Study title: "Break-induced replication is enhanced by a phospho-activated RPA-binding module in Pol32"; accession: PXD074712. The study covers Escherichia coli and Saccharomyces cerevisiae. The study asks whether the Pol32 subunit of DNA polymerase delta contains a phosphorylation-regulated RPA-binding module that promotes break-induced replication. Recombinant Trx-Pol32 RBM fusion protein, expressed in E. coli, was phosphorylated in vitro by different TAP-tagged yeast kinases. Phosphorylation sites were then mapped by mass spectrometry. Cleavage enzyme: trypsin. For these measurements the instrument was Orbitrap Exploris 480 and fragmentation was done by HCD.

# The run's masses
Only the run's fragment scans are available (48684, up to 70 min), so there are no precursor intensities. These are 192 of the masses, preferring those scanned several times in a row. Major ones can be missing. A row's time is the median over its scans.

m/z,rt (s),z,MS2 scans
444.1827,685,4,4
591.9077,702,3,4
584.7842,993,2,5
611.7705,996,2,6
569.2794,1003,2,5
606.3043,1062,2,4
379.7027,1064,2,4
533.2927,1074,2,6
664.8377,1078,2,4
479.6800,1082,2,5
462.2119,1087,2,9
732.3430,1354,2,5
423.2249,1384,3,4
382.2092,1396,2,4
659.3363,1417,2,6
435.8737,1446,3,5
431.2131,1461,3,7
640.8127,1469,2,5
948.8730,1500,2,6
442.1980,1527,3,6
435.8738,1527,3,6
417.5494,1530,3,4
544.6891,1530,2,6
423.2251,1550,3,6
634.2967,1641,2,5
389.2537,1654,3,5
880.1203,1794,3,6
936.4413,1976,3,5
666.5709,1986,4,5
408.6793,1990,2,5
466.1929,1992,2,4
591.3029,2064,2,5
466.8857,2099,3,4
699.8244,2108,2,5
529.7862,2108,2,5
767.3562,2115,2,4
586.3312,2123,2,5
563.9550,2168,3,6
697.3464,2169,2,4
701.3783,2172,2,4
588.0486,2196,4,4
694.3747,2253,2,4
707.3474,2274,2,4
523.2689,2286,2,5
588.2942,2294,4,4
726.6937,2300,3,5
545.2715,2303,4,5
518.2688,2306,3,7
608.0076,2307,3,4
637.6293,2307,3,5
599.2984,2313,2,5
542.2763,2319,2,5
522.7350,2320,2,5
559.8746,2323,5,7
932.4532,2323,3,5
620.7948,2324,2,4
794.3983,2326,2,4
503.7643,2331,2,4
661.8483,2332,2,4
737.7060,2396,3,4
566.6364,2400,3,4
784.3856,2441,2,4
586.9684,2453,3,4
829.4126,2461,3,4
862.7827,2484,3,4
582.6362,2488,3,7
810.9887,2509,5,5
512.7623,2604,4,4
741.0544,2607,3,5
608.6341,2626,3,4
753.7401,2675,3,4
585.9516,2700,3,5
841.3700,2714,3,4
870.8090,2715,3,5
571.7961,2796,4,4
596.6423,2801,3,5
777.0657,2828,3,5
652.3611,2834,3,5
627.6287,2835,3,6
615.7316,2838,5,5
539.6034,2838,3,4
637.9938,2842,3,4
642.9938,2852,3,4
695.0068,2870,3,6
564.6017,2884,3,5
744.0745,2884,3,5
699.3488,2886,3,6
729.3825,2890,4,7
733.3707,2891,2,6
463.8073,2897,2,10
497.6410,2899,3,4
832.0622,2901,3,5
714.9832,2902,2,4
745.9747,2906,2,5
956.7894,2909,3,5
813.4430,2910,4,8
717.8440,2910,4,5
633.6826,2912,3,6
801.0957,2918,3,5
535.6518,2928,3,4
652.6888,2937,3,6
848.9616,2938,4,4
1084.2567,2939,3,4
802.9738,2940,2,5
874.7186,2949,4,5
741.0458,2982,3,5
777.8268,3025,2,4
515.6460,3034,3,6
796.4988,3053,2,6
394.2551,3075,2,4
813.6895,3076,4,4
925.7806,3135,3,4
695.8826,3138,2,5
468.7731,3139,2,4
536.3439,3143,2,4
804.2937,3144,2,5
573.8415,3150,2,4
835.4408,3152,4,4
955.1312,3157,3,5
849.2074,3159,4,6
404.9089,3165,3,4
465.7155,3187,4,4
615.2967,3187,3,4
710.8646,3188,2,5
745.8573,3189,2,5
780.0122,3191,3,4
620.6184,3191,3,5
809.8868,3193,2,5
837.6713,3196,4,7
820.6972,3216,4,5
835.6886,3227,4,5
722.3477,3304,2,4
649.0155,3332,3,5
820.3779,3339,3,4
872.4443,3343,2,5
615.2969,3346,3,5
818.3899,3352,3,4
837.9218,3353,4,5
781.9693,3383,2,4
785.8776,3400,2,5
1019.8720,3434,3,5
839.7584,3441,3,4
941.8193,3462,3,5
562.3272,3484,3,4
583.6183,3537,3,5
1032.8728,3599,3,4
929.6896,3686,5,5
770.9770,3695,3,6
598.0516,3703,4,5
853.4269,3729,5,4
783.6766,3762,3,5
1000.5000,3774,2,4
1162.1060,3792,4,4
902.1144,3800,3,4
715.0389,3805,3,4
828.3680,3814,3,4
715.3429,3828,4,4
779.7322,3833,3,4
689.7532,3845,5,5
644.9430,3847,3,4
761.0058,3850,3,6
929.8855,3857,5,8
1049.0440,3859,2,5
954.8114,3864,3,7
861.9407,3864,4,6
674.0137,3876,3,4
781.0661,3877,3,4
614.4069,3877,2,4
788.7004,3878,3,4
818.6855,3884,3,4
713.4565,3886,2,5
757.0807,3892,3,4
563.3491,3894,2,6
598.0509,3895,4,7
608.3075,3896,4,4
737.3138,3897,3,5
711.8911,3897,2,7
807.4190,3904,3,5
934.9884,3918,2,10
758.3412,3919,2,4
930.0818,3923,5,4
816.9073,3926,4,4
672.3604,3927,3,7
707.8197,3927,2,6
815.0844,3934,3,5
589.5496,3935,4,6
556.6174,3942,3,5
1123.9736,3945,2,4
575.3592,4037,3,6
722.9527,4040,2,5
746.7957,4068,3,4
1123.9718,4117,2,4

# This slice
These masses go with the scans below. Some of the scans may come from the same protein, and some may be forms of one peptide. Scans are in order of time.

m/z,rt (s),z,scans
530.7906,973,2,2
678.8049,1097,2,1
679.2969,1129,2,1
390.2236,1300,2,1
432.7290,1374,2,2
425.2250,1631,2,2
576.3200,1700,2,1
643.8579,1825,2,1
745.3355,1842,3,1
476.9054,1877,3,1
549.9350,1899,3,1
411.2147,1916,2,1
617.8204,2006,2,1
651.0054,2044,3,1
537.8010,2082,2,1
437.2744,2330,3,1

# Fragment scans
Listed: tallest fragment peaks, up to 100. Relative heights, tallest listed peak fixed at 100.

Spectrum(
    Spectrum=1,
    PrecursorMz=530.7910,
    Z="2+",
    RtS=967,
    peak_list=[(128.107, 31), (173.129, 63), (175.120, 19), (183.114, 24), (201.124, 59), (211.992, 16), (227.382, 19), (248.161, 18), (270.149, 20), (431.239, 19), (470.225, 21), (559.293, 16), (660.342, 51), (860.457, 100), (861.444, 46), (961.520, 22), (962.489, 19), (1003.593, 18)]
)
Top candidate: VTSLTQQQR [99%]
Ions assigned:
  173.129 a2
  175.120 y1
  183.114 b2-H2O
  201.124 b2
  270.149 b3-H2O
  431.239 y3
  559.293 y4
  660.342 y5
  860.457 y7
  961.520 y8

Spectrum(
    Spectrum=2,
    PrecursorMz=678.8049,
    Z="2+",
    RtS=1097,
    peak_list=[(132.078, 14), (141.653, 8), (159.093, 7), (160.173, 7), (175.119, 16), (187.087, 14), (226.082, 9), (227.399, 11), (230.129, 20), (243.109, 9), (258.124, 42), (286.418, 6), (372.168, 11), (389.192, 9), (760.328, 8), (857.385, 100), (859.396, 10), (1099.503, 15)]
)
Top candidate: AWNQPGNNGQDR [90%]
Ions assigned:
  159.093 Imm-W
  175.119 y1
  230.129 a2
  243.109 NQ internal
  258.124 b2
  372.168 b3
  760.328 y7
  857.385 y8

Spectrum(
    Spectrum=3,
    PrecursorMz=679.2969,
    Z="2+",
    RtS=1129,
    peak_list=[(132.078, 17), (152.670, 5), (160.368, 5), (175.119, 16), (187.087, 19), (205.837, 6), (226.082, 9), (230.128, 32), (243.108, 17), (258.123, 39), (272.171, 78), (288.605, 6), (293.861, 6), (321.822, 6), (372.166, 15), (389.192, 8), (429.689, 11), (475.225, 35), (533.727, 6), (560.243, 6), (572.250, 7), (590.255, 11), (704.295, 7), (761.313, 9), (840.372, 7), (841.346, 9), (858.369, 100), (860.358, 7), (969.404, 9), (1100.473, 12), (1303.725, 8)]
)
Compared with scan 2, this peptide measures about 0.98 Da heavier. The peaks in common include that scan's b2, b3 and y1. Shifted by that mass: scan 2's y7 to 761.313, y8 to 858.369.
Top candidate: AWNQPGNN(deam)GQDR [98%]
Ions assigned:
  175.119 y1
  230.128 a2
  243.108 NQ internal
  258.123 b2
  372.166 b3
  429.689 y8++
  475.225 y4
  590.255 y5
  704.295 y6
  761.313 y7
  841.346 y8-NH3
  858.369 y8
  969.404 y9-NH3
  1100.473 y10

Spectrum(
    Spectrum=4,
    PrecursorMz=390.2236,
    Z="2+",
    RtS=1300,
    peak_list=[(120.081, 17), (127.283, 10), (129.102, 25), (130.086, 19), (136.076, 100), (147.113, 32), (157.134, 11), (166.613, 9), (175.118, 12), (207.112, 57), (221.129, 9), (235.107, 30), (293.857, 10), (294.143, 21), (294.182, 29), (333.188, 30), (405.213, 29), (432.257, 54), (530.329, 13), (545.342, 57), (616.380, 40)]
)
Top candidate: YAIVTGR [90%]
Ions assigned:
  136.076 Imm-Y
  175.118 y1
  207.112 a2
  235.107 b2
  333.188 y3
  432.257 y4
  545.342 y5
  616.380 y6

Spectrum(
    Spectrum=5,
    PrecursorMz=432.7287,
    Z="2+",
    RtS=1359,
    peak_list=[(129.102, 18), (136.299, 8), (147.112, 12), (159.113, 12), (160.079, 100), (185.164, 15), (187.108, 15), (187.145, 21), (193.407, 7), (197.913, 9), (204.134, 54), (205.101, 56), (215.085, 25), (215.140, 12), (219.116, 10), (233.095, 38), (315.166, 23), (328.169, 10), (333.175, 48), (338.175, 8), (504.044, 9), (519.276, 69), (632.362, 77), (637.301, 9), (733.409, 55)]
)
Top candidate: MTISVEGK [99%]
Ions assigned:
  129.102 y1-H2O
  147.112 y1
  187.108 y2-NH3
  187.145 TI-CO internal
  204.134 y2
  205.101 a2
  215.085 b2-H2O
  215.140 TI internal
  233.095 b2
  315.166 y3-H2O
  328.169 b3-H2O
  333.175 y3
  519.276 y5
  632.362 y6
  733.409 y7

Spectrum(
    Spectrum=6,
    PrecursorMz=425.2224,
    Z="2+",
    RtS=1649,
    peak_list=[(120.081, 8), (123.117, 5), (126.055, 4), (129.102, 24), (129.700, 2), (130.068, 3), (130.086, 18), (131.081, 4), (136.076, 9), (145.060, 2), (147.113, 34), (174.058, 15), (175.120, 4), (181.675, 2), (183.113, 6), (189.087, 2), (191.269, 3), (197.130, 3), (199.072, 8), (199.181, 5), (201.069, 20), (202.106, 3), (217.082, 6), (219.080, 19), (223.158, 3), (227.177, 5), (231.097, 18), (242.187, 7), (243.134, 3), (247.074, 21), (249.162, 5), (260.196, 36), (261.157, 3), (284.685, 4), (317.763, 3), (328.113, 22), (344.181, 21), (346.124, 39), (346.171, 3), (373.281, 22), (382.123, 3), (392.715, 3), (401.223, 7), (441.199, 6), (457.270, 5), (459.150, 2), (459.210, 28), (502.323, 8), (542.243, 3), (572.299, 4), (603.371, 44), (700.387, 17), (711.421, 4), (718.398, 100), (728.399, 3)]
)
Top candidate: MDTELLK [99%]
Ions assigned:
  129.102 y1-H2O
  130.086 y1-NH3
  147.113 y1
  189.087 DT-CO internal
  199.072 DT-H2O internal
  199.181 LL-CO internal
  217.082 DT internal
  219.080 a2
  227.177 LL internal
  231.097 TE internal
  242.187 y2-H2O
  243.134 EL internal
  247.074 b2
  260.196 y2
  328.113 DTE-H2O internal
  344.181 TEL internal
  346.124 DTE internal
  373.281 y3
  459.150 b4-H2O
  459.210 DTEL internal
  502.323 y4
  603.371 y5
  700.387 y6-H2O
  718.398 y6

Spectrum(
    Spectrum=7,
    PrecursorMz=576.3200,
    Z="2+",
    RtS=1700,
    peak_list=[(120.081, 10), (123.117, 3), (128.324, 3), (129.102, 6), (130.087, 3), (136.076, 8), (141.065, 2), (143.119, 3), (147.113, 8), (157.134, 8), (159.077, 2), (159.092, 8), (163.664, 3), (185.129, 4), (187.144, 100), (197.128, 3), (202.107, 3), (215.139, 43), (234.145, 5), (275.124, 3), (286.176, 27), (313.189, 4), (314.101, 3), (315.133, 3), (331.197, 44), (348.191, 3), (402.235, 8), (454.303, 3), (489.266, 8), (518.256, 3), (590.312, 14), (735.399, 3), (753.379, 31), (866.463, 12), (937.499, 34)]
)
Top candidate: TLALYTSAPSK [99%]
Ions assigned:
  129.102 y1-H2O
  130.087 y1-NH3
  136.076 Imm-Y
  141.065 SA-H2O internal
  147.113 y1
  157.134 LA-CO internal
  159.077 SA internal
  185.129 LA internal
  187.144 a2
  197.128 b2-H2O
  215.139 b2
  234.145 y2
  286.176 b3
  313.189 y3-H2O
  331.197 y3
  348.191 ALY internal
  402.235 y4
  489.266 y5
  590.312 y6
  753.379 y7
  866.463 y8
  937.499 y9

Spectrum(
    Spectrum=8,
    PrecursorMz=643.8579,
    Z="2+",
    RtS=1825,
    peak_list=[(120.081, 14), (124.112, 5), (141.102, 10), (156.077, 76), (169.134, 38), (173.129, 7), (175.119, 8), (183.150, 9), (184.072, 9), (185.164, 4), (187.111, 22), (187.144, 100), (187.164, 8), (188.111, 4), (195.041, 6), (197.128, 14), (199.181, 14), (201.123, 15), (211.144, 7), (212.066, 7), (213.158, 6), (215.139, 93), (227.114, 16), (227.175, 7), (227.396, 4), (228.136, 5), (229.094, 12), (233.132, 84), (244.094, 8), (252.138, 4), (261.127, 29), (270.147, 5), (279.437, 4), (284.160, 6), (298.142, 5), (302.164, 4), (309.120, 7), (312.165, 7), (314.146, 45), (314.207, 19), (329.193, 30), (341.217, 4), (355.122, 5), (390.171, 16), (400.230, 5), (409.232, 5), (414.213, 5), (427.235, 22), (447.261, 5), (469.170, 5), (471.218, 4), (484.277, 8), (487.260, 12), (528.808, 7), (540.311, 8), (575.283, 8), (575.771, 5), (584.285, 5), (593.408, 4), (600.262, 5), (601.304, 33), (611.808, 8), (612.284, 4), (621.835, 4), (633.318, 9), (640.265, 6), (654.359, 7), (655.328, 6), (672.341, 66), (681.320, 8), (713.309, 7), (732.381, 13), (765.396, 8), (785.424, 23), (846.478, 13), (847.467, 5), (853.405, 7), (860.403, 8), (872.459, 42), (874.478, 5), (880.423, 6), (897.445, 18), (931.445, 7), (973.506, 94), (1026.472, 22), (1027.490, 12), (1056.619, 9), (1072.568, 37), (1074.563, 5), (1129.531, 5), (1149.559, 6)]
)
Top candidate: TLVTSIANSAPGR [99%]
Ions assigned:
  173.129 VT-CO internal
  175.119 y1
  185.164 LV-CO internal
  187.144 a2
  197.128 b2-H2O
  201.123 VT internal
  213.158 LV internal
  215.139 b2
  312.165 y3-NH3
  314.207 b3
  329.193 y3
  400.230 y4
  484.277 b5-H2O
  487.260 y5
  601.304 y6
  672.341 y7
  785.424 y8
  872.459 y9
  973.506 y10
  1072.568 y11

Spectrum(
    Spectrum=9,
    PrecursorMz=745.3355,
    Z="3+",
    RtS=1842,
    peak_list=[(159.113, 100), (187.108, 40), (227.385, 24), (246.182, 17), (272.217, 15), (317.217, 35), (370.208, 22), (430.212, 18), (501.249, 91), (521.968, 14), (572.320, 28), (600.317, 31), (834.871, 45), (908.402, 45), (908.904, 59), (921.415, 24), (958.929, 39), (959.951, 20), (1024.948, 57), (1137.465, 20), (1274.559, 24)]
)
Top candidate: SVMTFGISHHTDETGSDAWR [90%]
Ions assigned:
  159.113 a2
  187.108 b2
  834.871 y15++
  908.402 y16++
  908.904 y16++ M+1
  921.415 y8
  958.929 y17++
  1137.465 y10
  1274.559 y11

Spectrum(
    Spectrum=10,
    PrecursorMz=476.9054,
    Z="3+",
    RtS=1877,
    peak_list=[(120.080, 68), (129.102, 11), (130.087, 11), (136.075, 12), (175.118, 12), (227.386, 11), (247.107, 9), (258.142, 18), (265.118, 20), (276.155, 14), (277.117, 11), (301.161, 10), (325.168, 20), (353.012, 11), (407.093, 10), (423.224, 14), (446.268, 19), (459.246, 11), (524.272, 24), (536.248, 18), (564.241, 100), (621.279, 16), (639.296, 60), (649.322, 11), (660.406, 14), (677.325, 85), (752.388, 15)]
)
Top candidate: YRDEIIDTFEK [99%]
Ions assigned:
  120.080 Imm-F
  129.102 y1-H2O
  130.087 y1-NH3
  136.075 Imm-Y
  258.142 y2-H2O
  276.155 y2
  277.117 FE internal
  423.224 y3
  524.272 y4
  536.248 a4
  564.241 b4
  639.296 y5
  677.325 b5
  752.388 y6

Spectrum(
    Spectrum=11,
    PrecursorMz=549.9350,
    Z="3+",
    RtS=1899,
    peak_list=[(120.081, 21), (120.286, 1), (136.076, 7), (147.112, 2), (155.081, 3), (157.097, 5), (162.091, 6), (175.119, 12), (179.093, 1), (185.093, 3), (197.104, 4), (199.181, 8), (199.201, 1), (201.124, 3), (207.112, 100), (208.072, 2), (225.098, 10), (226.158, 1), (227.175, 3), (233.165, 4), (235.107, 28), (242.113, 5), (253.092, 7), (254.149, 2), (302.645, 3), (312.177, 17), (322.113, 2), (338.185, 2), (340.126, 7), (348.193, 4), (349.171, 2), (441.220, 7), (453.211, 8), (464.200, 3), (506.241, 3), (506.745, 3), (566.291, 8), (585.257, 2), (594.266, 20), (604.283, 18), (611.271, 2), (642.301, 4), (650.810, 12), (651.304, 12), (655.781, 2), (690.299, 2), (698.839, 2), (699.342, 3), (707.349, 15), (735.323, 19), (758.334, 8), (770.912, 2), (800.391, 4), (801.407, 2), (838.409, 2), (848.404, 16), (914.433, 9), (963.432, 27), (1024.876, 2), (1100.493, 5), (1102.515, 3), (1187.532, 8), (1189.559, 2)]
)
Top candidate: SFLLSHDIMYEHR [99%]
Ions assigned:
  120.081 Imm-F
  136.076 Imm-Y
  175.119 y1
  197.104 SH-CO internal
  199.181 LL-CO internal
  201.124 LS internal
  207.112 a2
  225.098 SH internal
  227.175 LL internal
  235.107 b2
  253.092 HD internal
  302.645 y4++
  312.177 y2
  322.113 SHD-H2O internal
  340.126 SHD internal
  348.193 b3
  441.220 y3
  453.211 LSHD internal
  585.257 y9-H2O++
  594.266 y9++
  604.283 y4
  642.301 y10-NH3++
  650.810 y10++
  698.839 y11-NH3++
  699.342 y11-NH3++ M+1
  707.349 y11++
  735.323 y5
  800.391 b7
  848.404 y6
  963.432 y7
  1100.493 y8
  1187.532 y9
  1189.559 b10-H2O

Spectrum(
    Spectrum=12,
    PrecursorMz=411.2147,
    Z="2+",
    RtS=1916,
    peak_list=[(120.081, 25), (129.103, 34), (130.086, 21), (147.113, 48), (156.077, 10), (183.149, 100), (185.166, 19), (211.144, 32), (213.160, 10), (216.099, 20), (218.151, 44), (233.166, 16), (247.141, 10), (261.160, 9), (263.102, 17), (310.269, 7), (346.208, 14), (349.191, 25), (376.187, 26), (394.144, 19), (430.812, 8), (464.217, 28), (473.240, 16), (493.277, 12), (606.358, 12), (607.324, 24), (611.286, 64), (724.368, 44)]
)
Top candidate: PLFDMAK [99%]
Ions assigned:
  120.081 Imm-F
  129.103 y1-H2O
  130.086 y1-NH3
  147.113 y1
  183.149 a2
  211.144 b2
  218.151 y2
  233.166 LF-CO internal
  261.160 LF internal
  263.102 FD internal
  349.191 y3
  376.187 LFD internal
  394.144 FDM internal
  464.217 y4
  473.240 b4
  611.286 y5
  724.368 y6

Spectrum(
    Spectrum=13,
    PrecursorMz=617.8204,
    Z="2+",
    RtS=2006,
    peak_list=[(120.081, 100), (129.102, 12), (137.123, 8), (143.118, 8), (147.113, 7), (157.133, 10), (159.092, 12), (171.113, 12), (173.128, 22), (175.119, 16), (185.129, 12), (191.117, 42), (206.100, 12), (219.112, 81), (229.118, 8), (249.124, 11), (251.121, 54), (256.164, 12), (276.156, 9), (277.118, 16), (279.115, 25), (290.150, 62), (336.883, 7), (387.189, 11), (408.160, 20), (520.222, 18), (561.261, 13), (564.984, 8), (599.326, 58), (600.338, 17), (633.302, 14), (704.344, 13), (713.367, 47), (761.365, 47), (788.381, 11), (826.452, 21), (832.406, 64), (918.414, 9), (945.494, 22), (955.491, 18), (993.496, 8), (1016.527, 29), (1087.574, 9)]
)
Top candidate: FAALAGAIDEEK [99%]
Ions assigned:
  120.081 Imm-F
  129.102 y1-H2O
  147.113 y1
  157.133 AL-CO internal
  185.129 AL internal
  191.117 a2
  219.112 b2
  229.118 ID internal
  256.164 AAL internal
  276.156 y2
  290.150 b3
  387.189 y3-H2O
  520.222 y4
  633.302 y5
  704.344 y6
  761.365 y7
  832.406 y8
  945.494 y9
  1016.527 y10
  1087.574 y11

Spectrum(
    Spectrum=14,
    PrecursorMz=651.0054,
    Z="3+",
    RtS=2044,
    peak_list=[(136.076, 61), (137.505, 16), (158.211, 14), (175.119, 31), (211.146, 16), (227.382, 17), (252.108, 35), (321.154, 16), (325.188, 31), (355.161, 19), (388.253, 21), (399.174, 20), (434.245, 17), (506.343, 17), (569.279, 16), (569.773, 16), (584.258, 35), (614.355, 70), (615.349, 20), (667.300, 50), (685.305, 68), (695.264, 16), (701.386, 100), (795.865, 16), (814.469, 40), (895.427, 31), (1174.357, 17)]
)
Top candidate: HNFGQTPLNQLSPEQLK [99%]
Ions assigned:
  211.146 PL internal
  252.108 b2
  325.188 PLN internal
  355.161 PEQ internal
  388.253 y3
  399.174 b3
  569.279 b10++
  584.258 b5
  614.355 y5
  667.300 b6-H2O
  685.305 b6
  701.386 y6
  814.469 y7
  895.427 b8

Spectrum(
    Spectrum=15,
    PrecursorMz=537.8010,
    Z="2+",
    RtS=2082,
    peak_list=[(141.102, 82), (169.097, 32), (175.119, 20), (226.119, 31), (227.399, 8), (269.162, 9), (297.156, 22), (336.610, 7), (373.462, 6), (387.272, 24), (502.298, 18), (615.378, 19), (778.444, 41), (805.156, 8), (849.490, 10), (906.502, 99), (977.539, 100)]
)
Top candidate: PAGAYLDIVR [99%]
Ions assigned:
  141.102 a2
  169.097 b2
  175.119 y1
  226.119 b3
  269.162 a4
  297.156 b4
  387.272 y3
  502.298 y4
  615.378 y5
  778.444 y6
  849.490 y7
  906.502 y8
  977.539 y9

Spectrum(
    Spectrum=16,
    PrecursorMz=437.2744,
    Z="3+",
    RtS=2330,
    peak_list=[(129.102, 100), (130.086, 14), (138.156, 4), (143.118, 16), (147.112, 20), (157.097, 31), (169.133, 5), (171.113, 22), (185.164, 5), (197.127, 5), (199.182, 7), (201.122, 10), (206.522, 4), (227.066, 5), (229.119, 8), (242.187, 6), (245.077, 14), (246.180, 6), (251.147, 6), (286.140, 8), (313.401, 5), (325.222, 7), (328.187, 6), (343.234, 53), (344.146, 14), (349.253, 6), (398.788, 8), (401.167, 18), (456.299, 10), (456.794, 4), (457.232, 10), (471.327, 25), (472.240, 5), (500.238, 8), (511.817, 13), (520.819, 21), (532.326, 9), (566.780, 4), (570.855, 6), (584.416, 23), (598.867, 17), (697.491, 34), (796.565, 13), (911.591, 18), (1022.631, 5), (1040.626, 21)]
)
Top candidate: LGVEDVLLKPVK [99%]
Ions assigned:
  129.102 y1-H2O
  130.086 y1-NH3
  143.118 a2
  147.112 y1
  157.097 GV internal
  169.133 PV-CO internal
  171.113 b2
  197.127 PV internal
  201.122 VE-CO internal
  227.066 ED-H2O internal
  229.119 VE internal
  242.187 a3
  245.077 ED internal
  246.180 y2
  286.140 GVE internal
  325.222 y3-H2O
  328.187 DVL internal
  343.234 y3
  344.146 VED internal
  349.253 y6++
  398.788 y7++
  401.167 GVED internal
  456.299 y8++
  457.232 EDVL internal
  471.327 y4
  511.817 y9-H2O++
  520.819 y9++
  584.416 y5
  598.867 y11++
  697.491 y6
  796.565 y7
  911.591 y8
  1022.631 y9-H2O
  1040.626 y9

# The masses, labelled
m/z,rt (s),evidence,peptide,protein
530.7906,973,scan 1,VTSLTQQQR,flk
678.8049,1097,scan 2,AWNQPGNNGQDR,hflK
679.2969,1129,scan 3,AWNQPGNN(deam)GQDR,hflK
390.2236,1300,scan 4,YAIVTGR,Integrase (Q7DB95)
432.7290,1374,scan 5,MTISVEGK,ydgA
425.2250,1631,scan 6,MDTELLK,hdfR
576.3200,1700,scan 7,TLALYTSAPSK,hdfR
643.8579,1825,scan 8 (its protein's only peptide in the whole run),TLVTSIANSAPGR,nuoL (rests on one peptide)
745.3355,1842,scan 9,SVMTFGISHHTDETGSDAWR,hemB
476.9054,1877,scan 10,YRDEIIDTFEK,Integrase (Q7DB95)
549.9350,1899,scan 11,SFLLSHDIMYEHR,NMA1 (or a close relative)
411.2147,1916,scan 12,PLFDMAK,ydgA
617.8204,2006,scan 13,FAALAGAIDEEK,hemB
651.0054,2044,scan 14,HNFGQTPLNQLSPEQLK,flk
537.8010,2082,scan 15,PAGAYLDIVR,hemB
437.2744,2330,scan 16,LGVEDVLLKPVK,rssB

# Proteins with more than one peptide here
- Scans 1 and 14: 2 peptides of Flagellar regulator flk (flk, P15286). These scans cover residues 44-52 and 122-138 of its 331 residues.
- Scans 4 and 10: 2 peptides of Integrase (ECs_4534, Q7DB95). These scans cover residues 119-129 and 177-183 of its 393 residues.
- Scans 5 and 12: 2 peptides of Protein YdgA (ydgA, P77804). These scans cover residues 130-136 and 242-249 of its 502 residues.
- Scans 6 and 7: 2 peptides of HTH-type transcriptional regulator HdfR (hdfR, Q8XAW1). These scans cover residues 1-7 and 165-175 of its 279 residues.
- Scans 9, 13 and 15: 3 peptides of Delta-aminolevulinic acid dehydratase (hemB, P0ACB2). These scans cover residues 75-94, 248-257 and 281-292 of its 324 residues.